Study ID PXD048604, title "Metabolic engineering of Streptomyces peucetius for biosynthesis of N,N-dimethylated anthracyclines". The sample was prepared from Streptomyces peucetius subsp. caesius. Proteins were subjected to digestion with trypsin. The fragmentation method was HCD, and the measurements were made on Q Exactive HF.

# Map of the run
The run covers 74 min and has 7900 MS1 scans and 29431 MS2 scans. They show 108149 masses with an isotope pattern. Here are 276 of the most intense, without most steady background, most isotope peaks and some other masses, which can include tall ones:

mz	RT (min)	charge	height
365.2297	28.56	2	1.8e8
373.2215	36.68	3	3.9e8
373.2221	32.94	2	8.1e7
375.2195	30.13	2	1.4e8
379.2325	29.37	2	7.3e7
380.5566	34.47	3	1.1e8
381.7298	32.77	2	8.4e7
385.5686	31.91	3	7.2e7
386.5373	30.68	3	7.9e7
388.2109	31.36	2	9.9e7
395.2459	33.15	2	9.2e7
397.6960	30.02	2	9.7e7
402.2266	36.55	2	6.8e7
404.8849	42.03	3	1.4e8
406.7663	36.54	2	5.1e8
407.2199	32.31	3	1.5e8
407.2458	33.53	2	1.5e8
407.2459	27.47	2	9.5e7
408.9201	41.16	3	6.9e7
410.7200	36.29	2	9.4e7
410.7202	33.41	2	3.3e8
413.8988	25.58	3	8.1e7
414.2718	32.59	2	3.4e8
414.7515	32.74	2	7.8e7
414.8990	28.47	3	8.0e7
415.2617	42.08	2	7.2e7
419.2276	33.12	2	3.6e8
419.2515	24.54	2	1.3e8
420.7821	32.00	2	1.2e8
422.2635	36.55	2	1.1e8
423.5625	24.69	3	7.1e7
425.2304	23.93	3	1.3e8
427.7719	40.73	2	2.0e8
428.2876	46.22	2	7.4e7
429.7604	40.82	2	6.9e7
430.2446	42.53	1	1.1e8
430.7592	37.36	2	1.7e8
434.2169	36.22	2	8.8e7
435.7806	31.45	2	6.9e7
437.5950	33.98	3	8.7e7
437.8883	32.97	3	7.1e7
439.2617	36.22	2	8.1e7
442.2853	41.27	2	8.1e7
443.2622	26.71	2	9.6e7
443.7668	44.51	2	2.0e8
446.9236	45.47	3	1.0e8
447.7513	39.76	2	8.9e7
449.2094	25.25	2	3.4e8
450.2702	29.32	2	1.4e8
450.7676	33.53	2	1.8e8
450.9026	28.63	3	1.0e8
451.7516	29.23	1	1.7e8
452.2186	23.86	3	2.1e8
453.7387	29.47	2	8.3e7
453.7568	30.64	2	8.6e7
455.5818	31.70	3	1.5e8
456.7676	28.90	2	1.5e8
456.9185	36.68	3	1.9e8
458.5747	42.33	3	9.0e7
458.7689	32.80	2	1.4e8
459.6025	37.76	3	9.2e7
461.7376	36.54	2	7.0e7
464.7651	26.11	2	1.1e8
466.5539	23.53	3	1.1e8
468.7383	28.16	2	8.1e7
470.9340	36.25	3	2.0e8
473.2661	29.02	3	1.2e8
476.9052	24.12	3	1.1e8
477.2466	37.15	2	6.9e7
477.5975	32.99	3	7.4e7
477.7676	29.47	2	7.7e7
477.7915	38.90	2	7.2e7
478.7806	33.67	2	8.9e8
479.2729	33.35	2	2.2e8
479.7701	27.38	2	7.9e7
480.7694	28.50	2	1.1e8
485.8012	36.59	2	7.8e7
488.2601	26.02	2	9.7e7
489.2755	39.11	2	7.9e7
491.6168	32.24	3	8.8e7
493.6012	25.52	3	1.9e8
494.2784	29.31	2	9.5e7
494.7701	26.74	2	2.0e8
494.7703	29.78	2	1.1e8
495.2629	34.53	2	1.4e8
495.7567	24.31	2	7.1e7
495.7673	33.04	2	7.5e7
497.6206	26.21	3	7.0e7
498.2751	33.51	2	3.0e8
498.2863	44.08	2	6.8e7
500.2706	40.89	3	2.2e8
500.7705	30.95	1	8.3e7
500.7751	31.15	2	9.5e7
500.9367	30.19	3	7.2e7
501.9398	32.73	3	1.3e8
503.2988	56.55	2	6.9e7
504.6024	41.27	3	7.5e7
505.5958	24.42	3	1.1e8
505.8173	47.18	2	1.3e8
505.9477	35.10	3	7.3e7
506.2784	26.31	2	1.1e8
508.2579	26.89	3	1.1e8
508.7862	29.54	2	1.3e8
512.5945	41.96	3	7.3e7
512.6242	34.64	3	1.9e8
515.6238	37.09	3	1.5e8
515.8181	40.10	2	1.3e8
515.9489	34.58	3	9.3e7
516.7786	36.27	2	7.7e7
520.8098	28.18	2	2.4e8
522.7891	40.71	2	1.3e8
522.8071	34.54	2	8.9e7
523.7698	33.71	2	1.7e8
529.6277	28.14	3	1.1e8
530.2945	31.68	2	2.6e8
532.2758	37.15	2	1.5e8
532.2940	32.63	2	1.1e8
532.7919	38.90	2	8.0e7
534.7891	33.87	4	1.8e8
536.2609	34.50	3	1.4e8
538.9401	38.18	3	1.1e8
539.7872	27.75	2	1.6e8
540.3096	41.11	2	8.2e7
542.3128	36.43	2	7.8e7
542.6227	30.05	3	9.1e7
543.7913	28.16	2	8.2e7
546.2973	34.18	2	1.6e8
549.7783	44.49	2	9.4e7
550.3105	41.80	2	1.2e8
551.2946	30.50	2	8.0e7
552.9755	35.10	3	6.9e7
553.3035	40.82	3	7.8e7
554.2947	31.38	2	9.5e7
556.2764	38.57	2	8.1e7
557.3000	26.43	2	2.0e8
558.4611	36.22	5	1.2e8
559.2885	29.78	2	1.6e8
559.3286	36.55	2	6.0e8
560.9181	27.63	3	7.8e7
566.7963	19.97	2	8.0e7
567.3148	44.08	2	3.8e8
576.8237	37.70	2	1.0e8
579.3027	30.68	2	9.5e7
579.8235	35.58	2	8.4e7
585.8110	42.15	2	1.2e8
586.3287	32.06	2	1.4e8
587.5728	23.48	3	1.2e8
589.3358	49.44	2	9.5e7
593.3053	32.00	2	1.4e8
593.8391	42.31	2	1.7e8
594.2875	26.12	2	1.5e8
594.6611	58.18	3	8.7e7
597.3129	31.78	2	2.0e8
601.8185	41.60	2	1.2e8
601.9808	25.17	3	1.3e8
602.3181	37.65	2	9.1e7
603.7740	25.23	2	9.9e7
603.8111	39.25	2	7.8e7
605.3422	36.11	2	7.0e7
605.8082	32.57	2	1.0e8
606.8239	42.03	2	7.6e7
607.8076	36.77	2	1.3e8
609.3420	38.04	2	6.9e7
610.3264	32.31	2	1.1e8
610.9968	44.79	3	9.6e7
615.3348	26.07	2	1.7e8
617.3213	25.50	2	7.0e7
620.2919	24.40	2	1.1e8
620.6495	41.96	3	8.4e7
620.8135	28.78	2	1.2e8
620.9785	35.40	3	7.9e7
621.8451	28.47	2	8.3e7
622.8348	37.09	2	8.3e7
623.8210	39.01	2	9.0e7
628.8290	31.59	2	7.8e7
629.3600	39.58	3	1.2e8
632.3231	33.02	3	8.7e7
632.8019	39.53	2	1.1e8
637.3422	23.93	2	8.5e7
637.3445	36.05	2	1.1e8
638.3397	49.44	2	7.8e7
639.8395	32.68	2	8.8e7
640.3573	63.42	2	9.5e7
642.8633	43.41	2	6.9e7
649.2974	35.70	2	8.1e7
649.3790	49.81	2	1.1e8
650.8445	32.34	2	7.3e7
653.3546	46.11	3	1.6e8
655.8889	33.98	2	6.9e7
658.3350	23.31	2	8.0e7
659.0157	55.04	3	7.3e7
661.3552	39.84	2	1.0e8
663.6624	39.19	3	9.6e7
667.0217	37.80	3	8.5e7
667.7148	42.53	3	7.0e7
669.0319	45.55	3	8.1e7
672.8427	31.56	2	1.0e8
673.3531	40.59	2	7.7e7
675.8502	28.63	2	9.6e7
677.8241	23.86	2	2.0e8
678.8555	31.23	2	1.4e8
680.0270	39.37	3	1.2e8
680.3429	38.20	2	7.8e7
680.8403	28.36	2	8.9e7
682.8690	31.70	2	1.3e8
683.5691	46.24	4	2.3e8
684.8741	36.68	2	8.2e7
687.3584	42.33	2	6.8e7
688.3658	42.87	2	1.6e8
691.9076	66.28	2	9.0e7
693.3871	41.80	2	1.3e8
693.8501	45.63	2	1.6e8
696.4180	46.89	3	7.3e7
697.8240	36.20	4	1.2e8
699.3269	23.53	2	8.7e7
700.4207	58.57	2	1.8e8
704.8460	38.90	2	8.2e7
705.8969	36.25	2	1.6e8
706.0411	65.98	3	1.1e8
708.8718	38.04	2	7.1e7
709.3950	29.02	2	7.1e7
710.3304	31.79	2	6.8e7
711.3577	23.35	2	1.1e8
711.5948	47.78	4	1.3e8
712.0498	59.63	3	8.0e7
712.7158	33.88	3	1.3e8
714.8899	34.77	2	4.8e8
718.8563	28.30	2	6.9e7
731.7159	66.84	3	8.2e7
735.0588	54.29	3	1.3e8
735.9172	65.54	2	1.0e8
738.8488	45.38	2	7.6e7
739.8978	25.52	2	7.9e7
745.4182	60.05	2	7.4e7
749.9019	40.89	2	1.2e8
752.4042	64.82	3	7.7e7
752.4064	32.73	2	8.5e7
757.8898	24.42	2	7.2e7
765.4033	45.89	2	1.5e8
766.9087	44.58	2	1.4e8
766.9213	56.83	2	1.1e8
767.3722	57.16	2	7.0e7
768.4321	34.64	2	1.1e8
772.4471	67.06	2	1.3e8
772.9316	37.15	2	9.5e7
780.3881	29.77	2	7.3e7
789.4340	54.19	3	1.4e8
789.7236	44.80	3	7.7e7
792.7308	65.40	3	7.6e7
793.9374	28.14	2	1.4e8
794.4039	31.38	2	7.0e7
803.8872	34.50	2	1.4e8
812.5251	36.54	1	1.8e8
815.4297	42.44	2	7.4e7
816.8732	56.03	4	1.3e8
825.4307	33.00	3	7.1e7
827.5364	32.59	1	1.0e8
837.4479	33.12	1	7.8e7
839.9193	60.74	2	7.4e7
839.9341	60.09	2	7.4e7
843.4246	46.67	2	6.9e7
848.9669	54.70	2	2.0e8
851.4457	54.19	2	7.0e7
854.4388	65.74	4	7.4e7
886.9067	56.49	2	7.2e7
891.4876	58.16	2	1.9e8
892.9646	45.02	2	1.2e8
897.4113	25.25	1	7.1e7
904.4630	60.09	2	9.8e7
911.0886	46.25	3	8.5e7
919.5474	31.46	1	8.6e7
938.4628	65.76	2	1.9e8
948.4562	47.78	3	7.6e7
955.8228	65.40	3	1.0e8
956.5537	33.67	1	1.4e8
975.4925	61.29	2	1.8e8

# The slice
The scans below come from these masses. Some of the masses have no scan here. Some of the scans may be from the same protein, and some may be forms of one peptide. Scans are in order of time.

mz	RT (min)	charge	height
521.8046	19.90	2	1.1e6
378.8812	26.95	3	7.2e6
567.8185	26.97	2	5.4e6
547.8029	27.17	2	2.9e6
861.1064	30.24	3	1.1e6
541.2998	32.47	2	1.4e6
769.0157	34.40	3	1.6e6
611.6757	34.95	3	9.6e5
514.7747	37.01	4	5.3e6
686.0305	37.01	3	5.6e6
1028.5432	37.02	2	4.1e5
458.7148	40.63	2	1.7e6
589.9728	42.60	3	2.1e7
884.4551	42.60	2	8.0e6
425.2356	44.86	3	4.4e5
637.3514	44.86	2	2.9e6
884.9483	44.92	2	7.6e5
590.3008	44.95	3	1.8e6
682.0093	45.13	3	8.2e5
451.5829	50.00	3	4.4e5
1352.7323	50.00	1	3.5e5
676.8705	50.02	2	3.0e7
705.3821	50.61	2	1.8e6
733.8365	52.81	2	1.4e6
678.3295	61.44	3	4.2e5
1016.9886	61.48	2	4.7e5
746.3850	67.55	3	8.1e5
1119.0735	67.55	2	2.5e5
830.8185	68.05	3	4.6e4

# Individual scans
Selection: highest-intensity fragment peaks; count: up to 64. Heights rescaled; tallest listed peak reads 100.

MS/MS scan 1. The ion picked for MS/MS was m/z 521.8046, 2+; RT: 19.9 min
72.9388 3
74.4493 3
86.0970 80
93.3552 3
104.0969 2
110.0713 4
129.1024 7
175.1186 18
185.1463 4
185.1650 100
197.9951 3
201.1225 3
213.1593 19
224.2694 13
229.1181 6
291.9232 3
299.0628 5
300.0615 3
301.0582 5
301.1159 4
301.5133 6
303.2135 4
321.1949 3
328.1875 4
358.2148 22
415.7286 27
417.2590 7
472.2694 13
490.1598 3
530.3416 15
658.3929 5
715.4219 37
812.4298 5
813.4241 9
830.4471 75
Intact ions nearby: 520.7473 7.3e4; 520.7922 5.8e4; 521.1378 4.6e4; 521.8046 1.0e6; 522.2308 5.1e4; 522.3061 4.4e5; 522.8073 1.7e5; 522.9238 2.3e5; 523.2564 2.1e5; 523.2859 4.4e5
Top hit: VIDGQLNKR
Estimated confidence: secure
Close rivals: none in contention
Protein: Elongation factor 4 (lepA, A0ABY6I518)
Matched peaks: [(185.1650, "a2"), (86.0970, "Imm-L/I"), (830.4471, "y7"), (715.4219, "y6"), (415.7286, "y7++"), (358.2148, "y6++"), (213.1593, "b2"), (175.1186, "y1"), (530.3416, "y4"), (472.2694, "y8++"), (813.4241, "y7-NH3"), (417.2590, "y3"), (229.1181, "ID internal"), (658.3929, "y5"), (812.4298, "y7-H2O"), (301.1159, "DGQ internal"), (328.1875, "b3"), (303.2135, "y2"), (321.1949, "y5-NH3++"), (201.1225, "ID-CO internal")]

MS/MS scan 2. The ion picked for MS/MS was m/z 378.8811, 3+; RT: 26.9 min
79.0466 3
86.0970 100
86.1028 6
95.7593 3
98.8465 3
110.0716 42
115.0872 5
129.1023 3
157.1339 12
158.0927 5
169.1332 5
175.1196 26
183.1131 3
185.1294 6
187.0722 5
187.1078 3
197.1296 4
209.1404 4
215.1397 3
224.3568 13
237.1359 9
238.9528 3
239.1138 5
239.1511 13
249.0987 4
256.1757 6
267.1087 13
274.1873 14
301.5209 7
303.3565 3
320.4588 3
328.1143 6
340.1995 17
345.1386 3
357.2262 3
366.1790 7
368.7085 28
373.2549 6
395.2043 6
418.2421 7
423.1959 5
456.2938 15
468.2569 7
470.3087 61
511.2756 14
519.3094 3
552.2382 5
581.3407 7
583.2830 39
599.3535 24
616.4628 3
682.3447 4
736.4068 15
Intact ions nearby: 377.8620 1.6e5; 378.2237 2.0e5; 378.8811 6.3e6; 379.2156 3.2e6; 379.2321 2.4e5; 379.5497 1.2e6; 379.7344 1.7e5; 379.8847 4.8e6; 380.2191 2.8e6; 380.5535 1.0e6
Top hit: IADVHEPVVR
Estimated confidence: secure
Close rivals: none in contention
Protein: Elongation factor 4 (lepA, A0ABY6I518)
Matched peaks: [(86.0970, "Imm-L/I"), (470.3087, "y4"), (110.0716, "Imm-H"), (368.7085, "y6++"), (175.1196, "y1"), (599.3535, "y5"), (736.4068, "y6"), (274.1873, "y2"), (511.2756, "y9++"), (267.1087, "HE internal"), (157.1339, "a2"), (237.1359, "VH internal"), (581.3407, "y5-H2O"), (418.2421, "y7++"), (366.1790, "VHE internal"), (256.1757, "y2-H2O"), (373.2549, "y3"), (185.1294, "b2"), (187.0722, "AD internal"), (239.1138, "HE-CO internal"), (158.0927, "y1-NH3"), (423.1959, "ADVH internal"), (169.1332, "PV-CO internal"), (249.0987, "HE-H2O internal"), (197.1296, "PV internal"), (209.1404, "VH-CO internal")]

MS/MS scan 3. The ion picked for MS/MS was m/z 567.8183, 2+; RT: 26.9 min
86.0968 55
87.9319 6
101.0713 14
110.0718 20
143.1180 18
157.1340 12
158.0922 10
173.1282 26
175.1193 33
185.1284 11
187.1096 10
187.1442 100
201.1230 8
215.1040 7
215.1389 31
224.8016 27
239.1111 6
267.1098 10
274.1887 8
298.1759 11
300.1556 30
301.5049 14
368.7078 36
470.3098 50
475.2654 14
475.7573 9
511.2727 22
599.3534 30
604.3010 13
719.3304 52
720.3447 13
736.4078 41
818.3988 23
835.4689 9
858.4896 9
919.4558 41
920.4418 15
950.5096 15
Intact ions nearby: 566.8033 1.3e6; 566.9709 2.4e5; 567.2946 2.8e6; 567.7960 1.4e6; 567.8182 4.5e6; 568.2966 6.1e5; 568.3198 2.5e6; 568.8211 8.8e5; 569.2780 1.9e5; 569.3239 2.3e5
The same neutral mass as scan 2, at another charge and at about the same time. Recurring here: that scan's b2, y1, y2, y4, y5, y6, y6++ and y9++.
Top hit: IADVHEPVVR
Estimated confidence: secure
Close rivals: none in contention
Protein: Elongation factor 4 (lepA, A0ABY6I518)
Matched peaks: [(86.0968, "Imm-L/I"), (470.3098, "y4"), (736.4078, "y6"), (368.7078, "y6++"), (175.1193, "y1"), (599.3534, "y5"), (300.1556, "b3"), (511.2727, "y9++"), (110.0718, "Imm-H"), (950.5096, "y8"), (157.1340, "a2"), (185.1284, "b2"), (267.1098, "HE internal"), (187.1096, "DV-CO internal"), (158.0922, "y1-NH3"), (835.4689, "y7"), (475.7573, "y8++"), (274.1887, "y2"), (215.1040, "DV internal")]

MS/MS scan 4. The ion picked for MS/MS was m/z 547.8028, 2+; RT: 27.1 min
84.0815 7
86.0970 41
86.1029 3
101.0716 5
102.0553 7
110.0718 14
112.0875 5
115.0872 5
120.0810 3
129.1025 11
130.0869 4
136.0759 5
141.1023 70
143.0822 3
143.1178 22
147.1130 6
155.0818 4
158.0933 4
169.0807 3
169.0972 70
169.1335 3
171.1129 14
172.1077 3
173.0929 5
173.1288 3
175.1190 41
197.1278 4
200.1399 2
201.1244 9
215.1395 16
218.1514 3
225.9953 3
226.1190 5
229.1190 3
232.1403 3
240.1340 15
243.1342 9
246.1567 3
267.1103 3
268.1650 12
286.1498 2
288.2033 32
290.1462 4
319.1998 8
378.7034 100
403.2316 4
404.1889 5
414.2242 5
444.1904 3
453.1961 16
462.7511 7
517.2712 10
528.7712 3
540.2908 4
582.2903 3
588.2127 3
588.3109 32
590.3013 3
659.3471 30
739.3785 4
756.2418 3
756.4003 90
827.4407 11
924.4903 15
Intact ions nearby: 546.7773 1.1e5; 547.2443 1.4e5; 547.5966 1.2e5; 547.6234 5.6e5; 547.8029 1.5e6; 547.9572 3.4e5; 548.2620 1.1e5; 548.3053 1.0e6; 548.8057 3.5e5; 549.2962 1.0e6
Top hit: VAPAPAALNDR
Estimated confidence: secure
Close rivals: none in contention
Protein: Malate synthase (aceB, A0ABY6IER1)
Matched peaks: [(378.7034, "y7++"), (756.4003, "y7"), (141.1023, "AP-CO internal"), (169.0972, "AP internal"), (86.0970, "Imm-L/I"), (175.1190, "y1"), (588.3109, "y5"), (659.3471, "y6"), (143.1178, "a2"), (240.1340, "APA internal"), (924.4903, "y9"), (171.1129, "b2"), (268.1650, "b3"), (827.4407, "y8"), (517.2712, "y4"), (462.7511, "y9++"), (112.0875, "Imm-R-NH3"), (404.1889, "y3"), (115.0872, "AA-CO internal"), (414.2242, "y8++"), (158.0933, "y1-NH3"), (739.3785, "y7-NH3"), (290.1462, "y2"), (143.0822, "AA internal"), (582.2903, "PAALND internal")]

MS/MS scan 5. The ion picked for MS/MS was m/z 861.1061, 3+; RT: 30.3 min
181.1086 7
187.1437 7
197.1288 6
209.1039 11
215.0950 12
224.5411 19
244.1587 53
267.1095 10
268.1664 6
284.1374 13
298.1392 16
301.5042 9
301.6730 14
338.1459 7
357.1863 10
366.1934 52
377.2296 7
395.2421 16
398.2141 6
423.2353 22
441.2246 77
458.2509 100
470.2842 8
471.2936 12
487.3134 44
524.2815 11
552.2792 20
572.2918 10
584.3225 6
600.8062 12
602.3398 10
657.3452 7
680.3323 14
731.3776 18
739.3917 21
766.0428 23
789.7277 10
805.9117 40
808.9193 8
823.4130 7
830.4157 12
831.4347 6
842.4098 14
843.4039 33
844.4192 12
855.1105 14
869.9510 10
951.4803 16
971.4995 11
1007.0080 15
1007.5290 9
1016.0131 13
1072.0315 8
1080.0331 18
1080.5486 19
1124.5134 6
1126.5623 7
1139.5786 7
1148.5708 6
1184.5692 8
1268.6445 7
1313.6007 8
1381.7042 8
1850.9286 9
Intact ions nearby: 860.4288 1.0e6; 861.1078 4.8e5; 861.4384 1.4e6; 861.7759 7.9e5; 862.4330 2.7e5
Top hit: unidentified

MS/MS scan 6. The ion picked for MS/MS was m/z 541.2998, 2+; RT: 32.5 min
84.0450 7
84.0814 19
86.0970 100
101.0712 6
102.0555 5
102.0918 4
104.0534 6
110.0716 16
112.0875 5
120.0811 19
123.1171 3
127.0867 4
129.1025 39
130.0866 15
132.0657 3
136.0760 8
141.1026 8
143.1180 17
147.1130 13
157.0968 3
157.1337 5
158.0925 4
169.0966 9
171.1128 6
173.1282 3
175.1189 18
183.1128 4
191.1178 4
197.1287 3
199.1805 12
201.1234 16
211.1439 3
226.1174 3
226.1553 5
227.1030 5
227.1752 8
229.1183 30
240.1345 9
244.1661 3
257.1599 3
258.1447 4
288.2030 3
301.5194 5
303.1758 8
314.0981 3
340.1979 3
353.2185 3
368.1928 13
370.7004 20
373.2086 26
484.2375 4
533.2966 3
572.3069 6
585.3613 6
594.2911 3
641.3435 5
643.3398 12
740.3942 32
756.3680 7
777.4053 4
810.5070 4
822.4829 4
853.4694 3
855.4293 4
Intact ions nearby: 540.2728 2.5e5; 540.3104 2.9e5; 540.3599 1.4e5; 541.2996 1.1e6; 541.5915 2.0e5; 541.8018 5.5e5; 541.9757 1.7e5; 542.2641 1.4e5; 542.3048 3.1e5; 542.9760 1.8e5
Top hit: IDLPAAQPEK
Estimated confidence: secure
Close rivals: none in contention
Protein: Elongation factor 4 (lepA, A0ABY6I518)
Matched peaks: [(86.0970, "Imm-L/I"), (129.1025, "y1-H2O"), (740.3942, "y7"), (229.1183, "b2"), (373.2086, "y3"), (370.7004, "y7++"), (84.0814, "Imm-K-NH3"), (201.1234, "a2"), (130.0866, "y1-NH3"), (147.1130, "y1"), (368.1928, "PAAQ internal"), (643.3398, "y6"), (169.0966, "PA internal"), (240.1345, "PAA internal"), (141.1026, "PA-CO internal"), (84.0450, "Imm-E-H2O"), (101.0712, "Imm-Q"), (572.3069, "y5"), (227.1030, "PE internal"), (102.0555, "Imm-E"), (484.2375, "y4-NH3"), (258.1447, "y2-H2O"), (211.1439, "LP internal"), (353.2185, "LPAA internal"), (226.1174, "QP internal"), (594.2911, "PAAQPE internal")]

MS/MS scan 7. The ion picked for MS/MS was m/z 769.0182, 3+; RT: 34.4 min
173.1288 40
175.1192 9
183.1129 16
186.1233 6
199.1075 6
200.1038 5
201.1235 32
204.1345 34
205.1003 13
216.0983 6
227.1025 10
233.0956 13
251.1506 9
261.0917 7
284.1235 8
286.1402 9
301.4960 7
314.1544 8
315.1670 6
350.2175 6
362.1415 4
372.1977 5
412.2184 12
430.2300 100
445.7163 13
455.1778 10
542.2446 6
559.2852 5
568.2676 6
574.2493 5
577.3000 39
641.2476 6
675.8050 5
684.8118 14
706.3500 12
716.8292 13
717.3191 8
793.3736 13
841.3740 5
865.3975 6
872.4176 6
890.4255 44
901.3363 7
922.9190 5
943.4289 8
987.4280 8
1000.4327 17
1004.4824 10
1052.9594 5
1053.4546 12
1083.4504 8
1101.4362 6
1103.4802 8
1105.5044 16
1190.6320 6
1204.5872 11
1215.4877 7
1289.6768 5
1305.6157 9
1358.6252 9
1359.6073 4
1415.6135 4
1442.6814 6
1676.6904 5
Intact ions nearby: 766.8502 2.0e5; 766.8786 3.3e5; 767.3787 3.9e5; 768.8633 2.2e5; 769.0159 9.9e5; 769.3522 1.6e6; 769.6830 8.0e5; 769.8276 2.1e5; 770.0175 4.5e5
Top hit: VTMEDGTEHTVTNPSEFPEGK
Estimated confidence: secure
Close rivals: none in contention
Protein: Elongation factor 4 (lepA, A0ABY6I518)
Matched peaks: [(430.2300, "y4"), (890.4255, "y8"), (173.1288, "a2"), (577.3000, "y5"), (204.1345, "y2"), (201.1235, "b2"), (183.1129, "b2-H2O"), (1105.5044, "y10"), (233.0956, "TM internal"), (205.1003, "TM-CO internal"), (793.3736, "y7"), (445.7163, "y8++"), (412.2184, "y4-H2O"), (706.3500, "y6"), (1053.4546, "y19++ 13C"), (1204.5872, "y11"), (1004.4824, "y9"), (227.1025, "PE internal"), (1305.6157, "y12"), (284.1235, "PEG internal"), (987.4280, "y18++"), (1103.4802, "y20++"), (314.1544, "b3-H2O"), (1083.4504, "b10-H2O"), (261.0917, "ME internal"), (315.1670, "y3-H2O"), (1101.4362, "b10"), (199.1075, "PE-CO internal"), (216.0983, "TN internal"), (186.1233, "y2-H2O"), (865.3975, "y16++"), (1442.6814, "y13"), (872.4176, "y8-H2O"), (1052.9594, "y19++"), (559.2852, "y5-H2O"), (922.9190, "y17++"), (1415.6135, "b13")]

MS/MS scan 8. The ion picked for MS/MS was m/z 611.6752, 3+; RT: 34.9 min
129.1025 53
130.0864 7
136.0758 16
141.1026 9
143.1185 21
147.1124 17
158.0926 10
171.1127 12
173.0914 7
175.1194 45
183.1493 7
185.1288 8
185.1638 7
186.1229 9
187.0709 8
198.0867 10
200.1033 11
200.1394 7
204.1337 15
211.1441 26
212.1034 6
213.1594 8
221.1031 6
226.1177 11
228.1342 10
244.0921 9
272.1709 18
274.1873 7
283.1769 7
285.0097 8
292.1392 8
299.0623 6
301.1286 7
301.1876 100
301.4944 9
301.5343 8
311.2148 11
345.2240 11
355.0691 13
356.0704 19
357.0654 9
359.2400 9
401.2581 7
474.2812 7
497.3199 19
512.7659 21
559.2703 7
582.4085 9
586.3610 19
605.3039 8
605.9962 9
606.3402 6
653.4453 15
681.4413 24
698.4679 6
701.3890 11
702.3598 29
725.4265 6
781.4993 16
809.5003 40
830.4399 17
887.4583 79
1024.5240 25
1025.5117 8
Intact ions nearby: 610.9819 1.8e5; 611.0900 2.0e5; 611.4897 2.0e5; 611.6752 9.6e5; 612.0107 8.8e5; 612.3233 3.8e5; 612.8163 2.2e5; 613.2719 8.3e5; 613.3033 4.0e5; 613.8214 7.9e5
Top hit: RLAGVLAQHGEDQLAVR
Estimated confidence: secure
Close rivals: none in contention
Matched peaks: [(887.4583, "y8"), (175.1194, "y1"), (809.5003, "b8"), (1024.5240, "y9"), (681.4413, "b7"), (512.7659, "y9++"), (497.3199, "b5"), (586.3610, "y5"), (830.4399, "y7"), (653.4453, "a7"), (345.2240, "y3"), (701.3890, "y6"), (228.1342, "AGV internal"), (158.0926, "y1-NH3"), (605.9962, "p-NH3+++"), (274.1873, "y2")]

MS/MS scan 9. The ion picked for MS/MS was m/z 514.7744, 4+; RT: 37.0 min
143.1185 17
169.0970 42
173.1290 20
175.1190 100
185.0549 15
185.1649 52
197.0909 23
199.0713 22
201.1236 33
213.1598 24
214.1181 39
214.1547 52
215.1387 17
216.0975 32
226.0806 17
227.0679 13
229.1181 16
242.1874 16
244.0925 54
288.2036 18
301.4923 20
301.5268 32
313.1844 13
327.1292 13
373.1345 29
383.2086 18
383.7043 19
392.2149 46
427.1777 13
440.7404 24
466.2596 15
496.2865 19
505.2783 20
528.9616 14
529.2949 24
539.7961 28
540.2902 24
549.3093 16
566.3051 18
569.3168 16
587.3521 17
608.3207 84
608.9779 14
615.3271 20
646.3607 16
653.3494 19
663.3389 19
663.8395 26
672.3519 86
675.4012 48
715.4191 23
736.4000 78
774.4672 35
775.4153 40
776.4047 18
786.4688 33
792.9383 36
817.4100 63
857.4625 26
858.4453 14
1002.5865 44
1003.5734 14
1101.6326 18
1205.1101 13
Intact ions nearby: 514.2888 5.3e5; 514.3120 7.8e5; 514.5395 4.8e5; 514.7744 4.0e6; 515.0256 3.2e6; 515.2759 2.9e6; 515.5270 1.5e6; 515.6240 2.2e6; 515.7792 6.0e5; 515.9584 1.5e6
Top hit: VNEELKQHFRPEFLNR
Estimated confidence: secure
Close rivals: none in contention
Matched peaks: [(175.1190, "y1"), (672.3519, "y10++"), (608.3207, "y9++"), (736.4000, "y11++"), (775.4153, "y6"), (214.1181, "b2"), (792.9383, "y12++"), (373.1345, "NEE internal"), (539.7961, "y8++"), (857.4625, "y13++"), (663.8395, "y10-NH3++"), (529.2949, "y12+++ 13C"), (197.0909, "b2-NH3"), (663.3389, "y10-H2O++"), (549.3093, "y4"), (466.2596, "y7++"), (528.9616, "y12+++")]

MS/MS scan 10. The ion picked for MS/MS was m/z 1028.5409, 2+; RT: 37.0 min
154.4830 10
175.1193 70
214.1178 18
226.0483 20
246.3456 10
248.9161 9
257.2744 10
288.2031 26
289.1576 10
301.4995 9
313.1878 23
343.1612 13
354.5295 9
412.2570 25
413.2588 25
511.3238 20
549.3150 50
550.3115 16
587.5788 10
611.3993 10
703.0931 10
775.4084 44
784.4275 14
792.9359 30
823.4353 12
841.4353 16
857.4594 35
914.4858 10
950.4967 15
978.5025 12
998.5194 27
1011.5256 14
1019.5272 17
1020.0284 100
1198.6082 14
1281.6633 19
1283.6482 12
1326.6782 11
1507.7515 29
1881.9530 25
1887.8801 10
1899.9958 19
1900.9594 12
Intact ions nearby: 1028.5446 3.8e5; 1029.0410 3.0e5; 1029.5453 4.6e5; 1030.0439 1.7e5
Same neutral mass as scan 9, in a different charge state and at about the same time. The peaks in common include scan 9's b2, y1, y4, y6, y12++ and y13++.
Top hit: VNEELKQHFRPEFLNR
Estimated confidence: secure
Close rivals: none in contention
Matched peaks: [(1020.0284, "p-NH3++"), (175.1193, "y1"), (549.3150, "y4"), (775.4084, "y6"), (857.4594, "y13++"), (792.9359, "y12++"), (1507.7515, "b12"), (1881.9530, "b15"), (1281.6633, "b10"), (214.1178, "b2"), (1019.5272, "p-H2O++"), (841.4353, "b7"), (950.4967, "a8"), (1198.6082, "y9-NH3"), (784.4275, "y12-NH3++"), (343.1612, "b3"), (978.5025, "b8"), (823.4353, "b7-H2O"), (1326.6782, "y10-NH3"), (289.1576, "y2"), (914.4858, "y7-NH3")]

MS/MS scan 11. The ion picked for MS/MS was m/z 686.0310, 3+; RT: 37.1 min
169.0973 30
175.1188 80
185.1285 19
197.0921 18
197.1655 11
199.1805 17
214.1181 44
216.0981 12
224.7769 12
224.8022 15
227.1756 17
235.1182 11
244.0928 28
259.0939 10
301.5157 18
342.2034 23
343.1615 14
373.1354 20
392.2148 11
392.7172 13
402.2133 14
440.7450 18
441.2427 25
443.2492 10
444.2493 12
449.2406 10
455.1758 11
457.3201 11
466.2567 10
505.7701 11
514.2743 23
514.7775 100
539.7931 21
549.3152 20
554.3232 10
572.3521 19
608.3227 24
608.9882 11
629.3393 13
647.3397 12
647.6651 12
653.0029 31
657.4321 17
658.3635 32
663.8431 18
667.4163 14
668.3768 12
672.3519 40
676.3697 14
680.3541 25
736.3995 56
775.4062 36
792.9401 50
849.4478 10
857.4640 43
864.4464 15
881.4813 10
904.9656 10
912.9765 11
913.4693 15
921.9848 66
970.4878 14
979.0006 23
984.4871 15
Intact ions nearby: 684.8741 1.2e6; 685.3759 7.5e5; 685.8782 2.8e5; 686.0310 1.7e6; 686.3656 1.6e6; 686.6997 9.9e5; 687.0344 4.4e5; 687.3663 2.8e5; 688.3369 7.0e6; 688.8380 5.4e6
The same neutral mass as scan 9, at another charge and at about the same time. Recurring here: that scan's y6, y7++, y8++, y9++, y10++, y11++, y12++ and y13++.
Top hit: VNEELKQHFRPEFLNR
Estimated confidence: secure
Close rivals: none in contention
Matched peaks: [(175.1188, "y1"), (921.9848, "y14++"), (736.3995, "y11++"), (792.9401, "y12++"), (214.1181, "b2"), (857.4640, "y13++"), (672.3519, "y10++"), (775.4062, "y6"), (653.0029, "y15+++"), (244.0928, "NE internal"), (680.3541, "p-NH3+++"), (608.3227, "y9++"), (979.0006, "y15++"), (539.7931, "y8++"), (549.3152, "y4"), (373.1354, "NEE internal"), (197.0921, "b2-NH3"), (663.8431, "y10-NH3++"), (913.4693, "y14-NH3++"), (343.1615, "b3"), (970.4878, "y15-NH3++"), (216.0981, "NE-CO internal"), (912.9765, "y14-H2O++"), (455.1758, "b4-NH3"), (466.2567, "y7++"), (259.0939, "EE internal")]

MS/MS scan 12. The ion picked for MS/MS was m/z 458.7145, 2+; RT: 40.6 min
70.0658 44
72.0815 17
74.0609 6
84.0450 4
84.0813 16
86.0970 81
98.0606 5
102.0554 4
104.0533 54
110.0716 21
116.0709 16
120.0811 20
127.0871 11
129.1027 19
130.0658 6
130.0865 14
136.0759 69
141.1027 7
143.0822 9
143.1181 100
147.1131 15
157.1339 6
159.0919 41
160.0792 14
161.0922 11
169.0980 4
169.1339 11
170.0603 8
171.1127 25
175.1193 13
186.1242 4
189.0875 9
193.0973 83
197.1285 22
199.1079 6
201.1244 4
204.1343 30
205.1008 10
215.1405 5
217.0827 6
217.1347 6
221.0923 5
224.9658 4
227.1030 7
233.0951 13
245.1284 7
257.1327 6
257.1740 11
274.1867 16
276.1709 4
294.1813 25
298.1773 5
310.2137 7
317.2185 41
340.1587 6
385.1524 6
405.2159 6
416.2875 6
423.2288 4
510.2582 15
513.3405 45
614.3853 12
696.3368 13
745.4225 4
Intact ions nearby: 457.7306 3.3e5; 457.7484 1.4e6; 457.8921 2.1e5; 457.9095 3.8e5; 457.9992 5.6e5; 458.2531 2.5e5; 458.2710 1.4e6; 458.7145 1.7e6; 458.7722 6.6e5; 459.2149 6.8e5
Top hit: GYWSEFK
Estimated confidence: secure
Close rivals: none in contention
Protein: Xylose transport system permease protein XylH (OGH68_29070, A0ABY6IDN0)
Matched peaks: [(193.0973, "a2"), (136.0759, "Imm-Y"), (159.0919, "Imm-W"), (294.1813, "y2"), (120.0811, "Imm-F"), (129.1027, "y1-H2O"), (84.0813, "Imm-K-NH3"), (510.2582, "y4"), (147.1131, "y1"), (130.0865, "y1-NH3"), (696.3368, "y5"), (340.1587, "y5-NH3++"), (405.2159, "y3-H2O"), (221.0923, "b2"), (84.0450, "Imm-E-H2O"), (102.0554, "Imm-E"), (276.1709, "y2-H2O"), (423.2288, "y3")]

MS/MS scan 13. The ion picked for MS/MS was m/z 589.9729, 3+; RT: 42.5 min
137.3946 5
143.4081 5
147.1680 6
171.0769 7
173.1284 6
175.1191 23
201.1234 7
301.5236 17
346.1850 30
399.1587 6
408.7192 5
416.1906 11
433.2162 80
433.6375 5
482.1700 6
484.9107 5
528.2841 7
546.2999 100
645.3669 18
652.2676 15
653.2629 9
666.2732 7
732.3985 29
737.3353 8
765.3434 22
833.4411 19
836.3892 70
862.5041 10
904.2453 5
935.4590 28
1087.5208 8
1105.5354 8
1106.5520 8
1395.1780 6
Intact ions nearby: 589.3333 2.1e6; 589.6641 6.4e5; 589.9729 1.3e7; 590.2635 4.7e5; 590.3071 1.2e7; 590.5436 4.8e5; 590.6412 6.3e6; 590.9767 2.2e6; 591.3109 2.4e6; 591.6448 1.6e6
Top hit: AVNDHDLAVTSVLSGNR
Estimated confidence: secure
Close rivals: none in contention
Matched peaks: [(546.2999, "y5"), (433.2162, "y4"), (836.3892, "b8"), (346.1850, "y3"), (732.3985, "y7"), (935.4590, "b9"), (175.1191, "y1"), (833.4411, "y8"), (645.3669, "y6"), (652.2676, "b6"), (416.1906, "y4-NH3"), (1105.5354, "b11-H2O"), (528.2841, "y5-H2O"), (201.1234, "VT internal"), (173.1284, "VT-CO internal")]

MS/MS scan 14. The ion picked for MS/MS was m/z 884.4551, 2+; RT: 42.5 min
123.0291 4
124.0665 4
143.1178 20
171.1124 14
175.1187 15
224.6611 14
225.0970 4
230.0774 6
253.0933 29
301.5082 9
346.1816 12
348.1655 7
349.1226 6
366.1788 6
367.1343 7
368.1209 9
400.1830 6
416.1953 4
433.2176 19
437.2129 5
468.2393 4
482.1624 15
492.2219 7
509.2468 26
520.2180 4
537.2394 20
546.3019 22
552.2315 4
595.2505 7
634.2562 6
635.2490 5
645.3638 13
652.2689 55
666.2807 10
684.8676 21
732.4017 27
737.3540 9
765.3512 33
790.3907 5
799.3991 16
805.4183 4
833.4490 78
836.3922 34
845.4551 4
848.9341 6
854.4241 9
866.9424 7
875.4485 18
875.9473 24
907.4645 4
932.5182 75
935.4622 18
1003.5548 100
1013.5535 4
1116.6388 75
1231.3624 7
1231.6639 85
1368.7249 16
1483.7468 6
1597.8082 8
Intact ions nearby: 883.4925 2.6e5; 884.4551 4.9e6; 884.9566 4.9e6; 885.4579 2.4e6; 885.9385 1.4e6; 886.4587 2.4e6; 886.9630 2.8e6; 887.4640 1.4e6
The same neutral mass as scan 13, in a different charge state and at about the same time. The peaks in common include scan 13's b9, y1, y3, y4, y5, y6, y7 and y8.
Top hit: AVNDHDLAVTSVLSGNR
Estimated confidence: secure
Close rivals: none in contention
Matched peaks: [(1003.5548, "y10"), (1231.6639, "y12"), (833.4490, "y8"), (1116.6388, "y11"), (932.5182, "y9"), (652.2689, "b6"), (836.3922, "b8"), (765.3512, "b7"), (253.0933, "DH internal"), (732.4017, "y7"), (509.2468, "a5"), (875.9473, "p-NH3++"), (546.3019, "y5"), (684.8676, "y13++"), (143.1178, "a2"), (537.2394, "b5"), (433.2176, "y4"), (875.4485, "p-H2O++"), (935.4622, "b9"), (1368.7249, "y13"), (799.3991, "y15++"), (482.1624, "NDHD internal"), (175.1187, "y1"), (171.1124, "b2"), (645.3638, "y6"), (346.1816, "y3"), (737.3540, "a7"), (368.1209, "DHD internal"), (1597.8082, "y15"), (367.1343, "NDH internal"), (1483.7468, "y14"), (366.1788, "HDL internal"), (634.2562, "b6-H2O"), (230.0774, "ND internal"), (400.1830, "b4"), (848.9341, "y16++"), (437.2129, "HDLA internal"), (635.2490, "b6-NH3"), (790.3907, "y15-H2O++"), (416.1953, "y4-NH3"), (907.4645, "a9"), (225.0970, "DH-CO internal"), (468.2393, "b9++"), (520.2180, "b5-NH3")]

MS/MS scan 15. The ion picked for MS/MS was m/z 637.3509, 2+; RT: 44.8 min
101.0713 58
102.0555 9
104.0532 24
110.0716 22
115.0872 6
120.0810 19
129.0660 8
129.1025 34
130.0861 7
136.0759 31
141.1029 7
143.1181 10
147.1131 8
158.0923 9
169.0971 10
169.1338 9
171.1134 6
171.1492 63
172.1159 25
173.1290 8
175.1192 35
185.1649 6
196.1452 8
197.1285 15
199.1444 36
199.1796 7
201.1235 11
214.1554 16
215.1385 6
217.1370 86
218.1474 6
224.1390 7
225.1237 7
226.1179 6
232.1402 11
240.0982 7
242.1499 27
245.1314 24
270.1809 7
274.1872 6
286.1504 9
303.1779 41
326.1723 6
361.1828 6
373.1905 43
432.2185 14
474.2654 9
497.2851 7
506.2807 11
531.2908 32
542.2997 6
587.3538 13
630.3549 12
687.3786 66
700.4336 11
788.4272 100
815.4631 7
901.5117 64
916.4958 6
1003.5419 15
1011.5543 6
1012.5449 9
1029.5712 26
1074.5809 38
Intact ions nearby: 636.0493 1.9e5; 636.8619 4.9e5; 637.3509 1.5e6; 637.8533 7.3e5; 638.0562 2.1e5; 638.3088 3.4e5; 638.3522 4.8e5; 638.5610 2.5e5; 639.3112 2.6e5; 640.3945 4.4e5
Top hit: MLQLTGVVEQR
Estimated confidence: secure
Close rivals: none in contention
Protein: Elongation factor 4 (lepA, A0ABY6I518)
Matched peaks: [(788.4272, "y7"), (217.1370, "a2"), (687.3786, "y6"), (901.5117, "y8"), (171.1492, "VV-CO internal"), (101.0713, "Imm-Q"), (373.1905, "b3"), (303.1779, "y2"), (199.1444, "VV internal"), (175.1192, "y1"), (531.2908, "y4"), (242.1499, "LQ internal"), (1029.5712, "y9"), (245.1314, "b2"), (104.0532, "Imm-M"), (214.1554, "LQ-CO internal"), (197.1285, "LT-H2O internal"), (432.2185, "y3"), (630.3549, "y5"), (506.2807, "y9-H2O++"), (158.0923, "y1-NH3"), (1012.5449, "y9-NH3"), (286.1504, "y2-NH3"), (102.0555, "Imm-E"), (215.1385, "LT internal"), (1011.5543, "y9-H2O")]

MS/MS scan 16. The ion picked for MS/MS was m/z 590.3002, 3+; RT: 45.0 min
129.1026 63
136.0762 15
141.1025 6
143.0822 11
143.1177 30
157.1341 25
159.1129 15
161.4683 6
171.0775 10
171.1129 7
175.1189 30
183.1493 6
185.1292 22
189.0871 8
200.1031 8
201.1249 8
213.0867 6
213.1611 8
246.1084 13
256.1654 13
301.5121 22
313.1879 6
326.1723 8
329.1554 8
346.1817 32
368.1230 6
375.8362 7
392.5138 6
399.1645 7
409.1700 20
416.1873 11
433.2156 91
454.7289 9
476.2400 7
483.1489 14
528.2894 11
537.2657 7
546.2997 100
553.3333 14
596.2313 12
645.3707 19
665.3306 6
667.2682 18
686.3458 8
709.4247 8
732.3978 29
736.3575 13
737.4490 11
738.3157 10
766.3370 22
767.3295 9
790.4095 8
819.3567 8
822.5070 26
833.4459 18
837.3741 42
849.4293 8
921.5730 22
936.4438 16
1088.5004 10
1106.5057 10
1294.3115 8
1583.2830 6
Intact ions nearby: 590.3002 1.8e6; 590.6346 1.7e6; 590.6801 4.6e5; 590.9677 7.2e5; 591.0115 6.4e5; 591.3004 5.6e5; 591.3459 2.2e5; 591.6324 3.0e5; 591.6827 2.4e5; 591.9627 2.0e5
Relative to scan 13, this peptide measures about 0.98 Da heavier. Shared peaks include scan 13's y1, y3, y4, y5, y6, y7 and y8. Moved by the same mass: that scan's b8 to 837.3741, b9 to 936.4438.
Top hit: AVN(+0.98)DHDLAVTSVLSGNR
Estimated confidence: probable
Close rivals: none in contention
Matched peaks: [(546.2997, "y5"), (433.2156, "y4"), (837.3741, "b8"), (346.1817, "y3"), (175.1189, "y1"), (143.1177, "a2"), (732.3978, "y7"), (157.1341, "LA-CO internal"), (766.3370, "b7"), (185.1292, "LA internal"), (645.3707, "y6"), (833.4459, "y8"), (936.4438, "b9"), (483.1489, "N(+0.98)DHD internal"), (528.2894, "y5-H2O"), (416.1873, "y4-NH3"), (171.0775, "TS-H2O internal"), (1106.5057, "b11-H2O"), (819.3567, "b8-H2O"), (201.1249, "VT internal"), (329.1554, "y3-NH3"), (213.1611, "VL internal"), (189.0871, "TS internal"), (849.4293, "y16++"), (171.1129, "b2"), (368.1230, "N(+0.98)DH internal")]

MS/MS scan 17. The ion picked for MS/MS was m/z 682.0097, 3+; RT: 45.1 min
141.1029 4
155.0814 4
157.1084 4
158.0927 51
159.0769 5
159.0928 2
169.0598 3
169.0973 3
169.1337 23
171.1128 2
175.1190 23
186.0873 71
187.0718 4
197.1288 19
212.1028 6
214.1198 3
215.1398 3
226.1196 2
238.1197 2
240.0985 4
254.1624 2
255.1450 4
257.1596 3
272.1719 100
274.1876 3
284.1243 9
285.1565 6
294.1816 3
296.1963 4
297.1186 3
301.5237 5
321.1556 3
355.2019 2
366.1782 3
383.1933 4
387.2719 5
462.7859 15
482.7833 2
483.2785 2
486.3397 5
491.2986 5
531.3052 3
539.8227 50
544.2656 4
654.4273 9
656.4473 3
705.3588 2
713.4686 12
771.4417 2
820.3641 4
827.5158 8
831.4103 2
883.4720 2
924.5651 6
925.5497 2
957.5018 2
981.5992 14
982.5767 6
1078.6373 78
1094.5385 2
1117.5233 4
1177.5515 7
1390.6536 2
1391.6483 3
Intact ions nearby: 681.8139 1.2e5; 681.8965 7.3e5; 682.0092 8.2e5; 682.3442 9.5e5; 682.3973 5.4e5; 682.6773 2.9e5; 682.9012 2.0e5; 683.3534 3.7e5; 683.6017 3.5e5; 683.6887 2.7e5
Top hit: DAPVVNPDAAHDALTAVDPR
Estimated confidence: favoured
Close rivals: none in contention
Protein: Xylose transport system permease protein XylH (OGH68_29070, A0ABY6IDN0), if the peptide is right
Matched peaks: [(272.1719, "y2"), (158.0927, "y1-NH3"), (175.1190, "y1"), (284.1243, "b3"), (159.0769, "a2"), (383.1933, "b4"), (255.1450, "y2-NH3"), (157.1084, "y1-H2O"), (187.0718, "b2"), (544.2656, "b11++"), (296.1963, "PVV internal"), (169.0598, "b2-H2O"), (957.5018, "y9"), (254.1624, "y2-H2O"), (831.4103, "y16++"), (771.4417, "y7")]

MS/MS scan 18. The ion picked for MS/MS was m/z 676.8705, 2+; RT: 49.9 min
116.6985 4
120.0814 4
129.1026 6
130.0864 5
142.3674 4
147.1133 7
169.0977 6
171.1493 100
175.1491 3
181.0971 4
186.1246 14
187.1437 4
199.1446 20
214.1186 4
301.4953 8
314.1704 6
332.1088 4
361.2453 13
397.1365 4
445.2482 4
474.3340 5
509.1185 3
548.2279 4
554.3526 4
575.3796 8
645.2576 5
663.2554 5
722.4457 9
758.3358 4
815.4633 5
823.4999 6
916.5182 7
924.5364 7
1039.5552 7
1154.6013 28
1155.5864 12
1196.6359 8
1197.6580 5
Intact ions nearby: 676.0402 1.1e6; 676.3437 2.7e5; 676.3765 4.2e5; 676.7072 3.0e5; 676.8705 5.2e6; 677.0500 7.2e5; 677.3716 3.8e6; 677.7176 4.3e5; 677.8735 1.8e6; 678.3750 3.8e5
Top hit: VVDDTTFTITLK
Estimated confidence: secure
Close rivals: none in contention
Matched peaks: [(171.1493, "a2"), (1154.6013, "y10"), (199.1446, "b2"), (361.2453, "y3"), (722.4457, "y6"), (575.3796, "y5"), (1039.5552, "y9"), (924.5364, "y8"), (147.1133, "y1"), (314.1704, "b3"), (129.1026, "y1-H2O"), (823.4999, "y7"), (130.0864, "y1-NH3"), (474.3340, "y4"), (120.0814, "Imm-F"), (332.1088, "DDT internal")]

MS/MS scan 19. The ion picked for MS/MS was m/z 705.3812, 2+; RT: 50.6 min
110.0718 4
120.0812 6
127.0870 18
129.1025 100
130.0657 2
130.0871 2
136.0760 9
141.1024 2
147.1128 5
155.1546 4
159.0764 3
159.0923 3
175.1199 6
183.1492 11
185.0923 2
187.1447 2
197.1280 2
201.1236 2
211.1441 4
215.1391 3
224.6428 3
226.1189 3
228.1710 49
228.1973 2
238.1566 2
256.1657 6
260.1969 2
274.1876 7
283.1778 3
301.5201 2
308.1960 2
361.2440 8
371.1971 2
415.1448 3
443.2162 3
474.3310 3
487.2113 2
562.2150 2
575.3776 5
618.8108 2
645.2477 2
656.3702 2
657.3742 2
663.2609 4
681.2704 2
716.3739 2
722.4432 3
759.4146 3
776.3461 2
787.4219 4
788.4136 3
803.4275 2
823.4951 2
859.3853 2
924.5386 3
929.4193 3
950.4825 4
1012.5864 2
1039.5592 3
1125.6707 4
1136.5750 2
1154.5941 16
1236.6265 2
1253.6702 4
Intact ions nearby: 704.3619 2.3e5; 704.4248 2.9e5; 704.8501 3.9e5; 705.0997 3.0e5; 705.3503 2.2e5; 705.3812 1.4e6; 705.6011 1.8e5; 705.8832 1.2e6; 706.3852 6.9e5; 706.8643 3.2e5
Compared with scan 18, the neutral mass is about 57.02 Da heavier. Recurring here: that scan's y3, y4, y5, y6, y7, y8, y9 and y10. Moved by the same mass: scan 18's b2 to 256.1657, b3 to 371.1971.
Top hit: (+57.02)-VVDDTTFTITLK
Estimated confidence: probable
Close rivals: none in contention
Matched peaks: [(129.1025, "a1"), (228.1710, "a2"), (1154.5941, "y10"), (361.2440, "y3"), (256.1657, "b2"), (120.0812, "Imm-F"), (147.1128, "y1"), (575.3776, "y5"), (1253.6702, "y11"), (474.3310, "y4"), (1039.5592, "y9"), (722.4432, "y6"), (924.5386, "y8"), (215.1391, "TI internal"), (197.1280, "TI-H2O internal"), (260.1969, "y2"), (238.1566, "b2-H2O"), (823.4951, "y7"), (187.1447, "TI-CO internal"), (1136.5750, "y10-H2O"), (130.0871, "y1-NH3"), (371.1971, "b3"), (1236.6265, "y11-NH3")]

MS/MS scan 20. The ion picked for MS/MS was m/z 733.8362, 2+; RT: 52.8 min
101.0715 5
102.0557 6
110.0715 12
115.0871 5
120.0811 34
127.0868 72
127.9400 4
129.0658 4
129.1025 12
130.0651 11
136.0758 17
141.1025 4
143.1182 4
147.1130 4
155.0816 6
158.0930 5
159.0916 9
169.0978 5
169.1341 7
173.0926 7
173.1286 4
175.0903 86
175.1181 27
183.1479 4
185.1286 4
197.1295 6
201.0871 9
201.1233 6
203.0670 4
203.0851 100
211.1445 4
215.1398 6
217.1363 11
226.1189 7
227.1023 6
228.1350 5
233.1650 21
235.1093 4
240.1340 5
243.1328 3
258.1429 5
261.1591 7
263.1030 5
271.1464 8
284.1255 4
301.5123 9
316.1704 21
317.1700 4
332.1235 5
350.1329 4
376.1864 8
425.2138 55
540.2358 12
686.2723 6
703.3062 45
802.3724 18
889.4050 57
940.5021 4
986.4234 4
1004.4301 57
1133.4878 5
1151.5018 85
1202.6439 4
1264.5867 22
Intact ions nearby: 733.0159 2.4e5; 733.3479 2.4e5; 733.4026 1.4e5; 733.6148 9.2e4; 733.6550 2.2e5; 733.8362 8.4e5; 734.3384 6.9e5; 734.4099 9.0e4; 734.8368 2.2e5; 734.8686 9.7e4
Top hit: AMIFDSVYDSYR
Estimated confidence: secure
Close rivals: none in contention
Protein: Elongation factor 4 (lepA, A0ABY6I518)
Matched peaks: [(203.0851, "b2"), (175.0903, "a2"), (1151.5018, "y9"), (889.4050, "y7"), (1004.4301, "y8"), (425.2138, "y3"), (703.3062, "y5"), (120.0811, "Imm-F"), (175.1181, "y1"), (1264.5867, "y10"), (233.1650, "IF-CO internal"), (316.1704, "b3"), (802.3724, "y6"), (136.0758, "Imm-Y"), (540.2358, "y4"), (376.1864, "IFD internal"), (261.1591, "IF internal"), (686.2723, "y5-NH3"), (158.0930, "y1-NH3"), (263.1030, "FD internal"), (332.1235, "FDS-H2O internal"), (1133.4878, "y9-H2O"), (350.1329, "FDS internal"), (986.4234, "y8-H2O"), (235.1093, "FD-CO internal"), (203.0670, "DS internal")]

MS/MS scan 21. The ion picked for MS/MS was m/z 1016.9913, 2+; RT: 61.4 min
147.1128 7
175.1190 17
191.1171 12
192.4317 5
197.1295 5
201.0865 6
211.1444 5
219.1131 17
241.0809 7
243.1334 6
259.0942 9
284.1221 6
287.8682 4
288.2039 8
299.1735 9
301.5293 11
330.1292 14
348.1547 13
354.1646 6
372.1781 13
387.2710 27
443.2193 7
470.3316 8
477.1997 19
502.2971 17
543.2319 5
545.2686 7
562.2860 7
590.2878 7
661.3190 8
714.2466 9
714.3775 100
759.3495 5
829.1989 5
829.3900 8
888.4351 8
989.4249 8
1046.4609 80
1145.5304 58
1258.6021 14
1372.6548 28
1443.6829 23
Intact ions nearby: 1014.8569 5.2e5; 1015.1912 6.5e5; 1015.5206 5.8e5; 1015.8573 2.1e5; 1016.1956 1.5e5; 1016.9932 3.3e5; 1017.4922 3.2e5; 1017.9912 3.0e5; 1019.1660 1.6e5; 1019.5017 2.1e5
Top hit: FAEELANLVGC(+57.02)DPDDVLR
Estimated confidence: secure
Close rivals: none in contention
Protein: Elongation factor 4 (lepA, A0ABY6I518)
Matched peaks: [(714.3775, "y6"), (1046.4609, "y9"), (1145.5304, "y10"), (1372.6548, "y12"), (387.2710, "y3"), (1443.6829, "y13"), (477.1997, "b4"), (175.1190, "y1"), (219.1131, "b2"), (502.2971, "y4"), (1258.6021, "y11"), (330.1292, "AEE internal"), (348.1547, "b3"), (372.1781, "EEL internal"), (191.1171, "a2"), (299.1735, "LAN internal"), (259.0942, "EE internal"), (888.4351, "b8"), (829.3900, "y7"), (989.4249, "y8"), (661.3190, "b6"), (288.2039, "y2"), (562.2860, "a5"), (241.0809, "EE-H2O internal"), (590.2878, "b5"), (243.1334, "EL internal"), (354.1646, "EEL-H2O internal"), (201.0865, "AE internal")]

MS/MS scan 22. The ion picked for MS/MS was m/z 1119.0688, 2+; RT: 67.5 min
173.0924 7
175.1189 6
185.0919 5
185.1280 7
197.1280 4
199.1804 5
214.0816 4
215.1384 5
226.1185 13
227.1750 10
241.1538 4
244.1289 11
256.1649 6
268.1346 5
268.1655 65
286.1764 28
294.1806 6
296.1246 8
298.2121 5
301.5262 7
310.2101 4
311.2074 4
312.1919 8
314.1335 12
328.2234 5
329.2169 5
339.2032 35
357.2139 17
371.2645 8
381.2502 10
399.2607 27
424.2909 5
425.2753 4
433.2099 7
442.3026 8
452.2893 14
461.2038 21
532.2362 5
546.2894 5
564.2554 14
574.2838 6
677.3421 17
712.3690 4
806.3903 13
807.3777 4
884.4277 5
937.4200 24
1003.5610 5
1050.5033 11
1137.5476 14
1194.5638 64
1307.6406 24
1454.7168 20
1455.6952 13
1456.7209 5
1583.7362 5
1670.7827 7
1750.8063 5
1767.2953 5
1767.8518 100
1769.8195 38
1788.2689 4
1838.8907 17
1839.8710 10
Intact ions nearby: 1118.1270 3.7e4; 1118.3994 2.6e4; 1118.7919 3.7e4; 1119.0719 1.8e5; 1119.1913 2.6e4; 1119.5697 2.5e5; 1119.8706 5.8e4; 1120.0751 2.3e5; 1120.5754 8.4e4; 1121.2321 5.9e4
Top hit: ATILAPSEFIGSIMELC(+57.02)QTR
Estimated confidence: secure
Close rivals: none in contention
Protein: Elongation factor 4 (lepA, A0ABY6I518)
Matched peaks: [(1767.8518, "y15"), (268.1655, "b3-H2O"), (1194.5638, "y10"), (286.1764, "b3"), (399.2607, "b4"), (1307.6406, "y11"), (937.4200, "y7"), (461.2038, "PSEF internal"), (1454.7168, "y12"), (1838.8907, "y16"), (677.3421, "y5"), (452.2893, "b5-H2O"), (564.2554, "y4"), (1137.5476, "y9"), (806.3903, "y6"), (314.1335, "PSE internal"), (1050.5033, "y8"), (227.1750, "IL internal"), (381.2502, "b4-H2O"), (296.1246, "PSE-H2O internal"), (371.2645, "a4"), (1670.7827, "y14"), (185.1280, "LA internal"), (173.0924, "b2"), (175.1189, "y1"), (574.2838, "PSEFI internal"), (199.1804, "IL-CO internal"), (215.1384, "TI internal"), (1750.8063, "y15-NH3"), (884.4277, "y15++"), (328.2234, "TIL internal"), (185.0919, "PS internal"), (298.2121, "ILA internal"), (1583.7362, "y13"), (197.1280, "TI-H2O internal")]

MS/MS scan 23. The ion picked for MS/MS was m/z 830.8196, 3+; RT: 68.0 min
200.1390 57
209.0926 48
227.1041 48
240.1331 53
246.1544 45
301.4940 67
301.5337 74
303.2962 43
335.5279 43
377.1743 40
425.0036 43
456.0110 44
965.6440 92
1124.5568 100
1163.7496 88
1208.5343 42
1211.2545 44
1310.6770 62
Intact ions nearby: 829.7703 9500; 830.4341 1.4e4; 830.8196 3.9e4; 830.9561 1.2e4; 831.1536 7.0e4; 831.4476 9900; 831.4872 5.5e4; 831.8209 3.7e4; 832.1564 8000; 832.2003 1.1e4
Top hit: unknown

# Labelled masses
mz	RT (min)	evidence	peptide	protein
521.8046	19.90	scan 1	VIDGQLNKR	lepA
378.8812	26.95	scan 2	IADVHEPVVR	lepA
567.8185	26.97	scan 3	IADVHEPVVR	lepA
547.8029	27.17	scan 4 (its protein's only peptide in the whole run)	VAPAPAALNDR	aceB (rests on one peptide)
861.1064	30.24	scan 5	no label	-
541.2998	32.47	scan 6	IDLPAAQPEK	lepA
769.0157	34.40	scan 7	VTMEDGTEHTVTNPSEFPEGK	lepA
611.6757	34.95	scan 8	RLAGVLAQHGEDQLAVR	-
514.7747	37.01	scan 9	VNEELKQHFRPEFLNR	-
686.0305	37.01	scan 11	VNEELKQHFRPEFLNR	-
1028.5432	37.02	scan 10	VNEELKQHFRPEFLNR	-
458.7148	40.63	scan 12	GYWSEFK	Xylose transport system permease protein XylH (A0ABY6IDN0)
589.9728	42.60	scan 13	AVNDHDLAVTSVLSGNR	-
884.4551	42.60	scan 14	AVNDHDLAVTSVLSGNR	-
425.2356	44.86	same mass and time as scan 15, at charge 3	MLQLTGVVEQR	lepA
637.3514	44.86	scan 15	MLQLTGVVEQR	lepA
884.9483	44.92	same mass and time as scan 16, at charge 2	AVN(+0.98)DHDLAVTSVLSGNR	-
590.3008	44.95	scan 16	AVN(+0.98)DHDLAVTSVLSGNR	-
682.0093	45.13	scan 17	DAPVVNPDAAHDALTAVDPR (uncertain)	Xylose transport system permease protein XylH (A0ABY6IDN0), if the peptide is right
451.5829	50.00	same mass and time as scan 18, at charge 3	VVDDTTFTITLK	-
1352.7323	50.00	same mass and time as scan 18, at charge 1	VVDDTTFTITLK	-
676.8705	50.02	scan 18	VVDDTTFTITLK	-
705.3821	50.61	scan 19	(+57.02)-VVDDTTFTITLK	-
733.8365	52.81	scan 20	AMIFDSVYDSYR	lepA
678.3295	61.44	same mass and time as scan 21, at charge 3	FAEELANLVGC(+57.02)DPDDVLR	lepA
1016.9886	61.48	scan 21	FAEELANLVGC(+57.02)DPDDVLR	lepA
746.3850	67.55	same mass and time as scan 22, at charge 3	ATILAPSEFIGSIMELC(+57.02)QTR	lepA
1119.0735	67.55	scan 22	ATILAPSEFIGSIMELC(+57.02)QTR	lepA
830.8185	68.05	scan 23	no label	-

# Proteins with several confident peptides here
- Scans 1, 2, 3, 6, 7, 15, 20, 21 and 22: 8 peptides of Elongation factor 4 (lepA, A0ABY6I518). These scans cover residues 39-49, 152-179, 212-223, 231-239 and 393-443 of its 621 residues.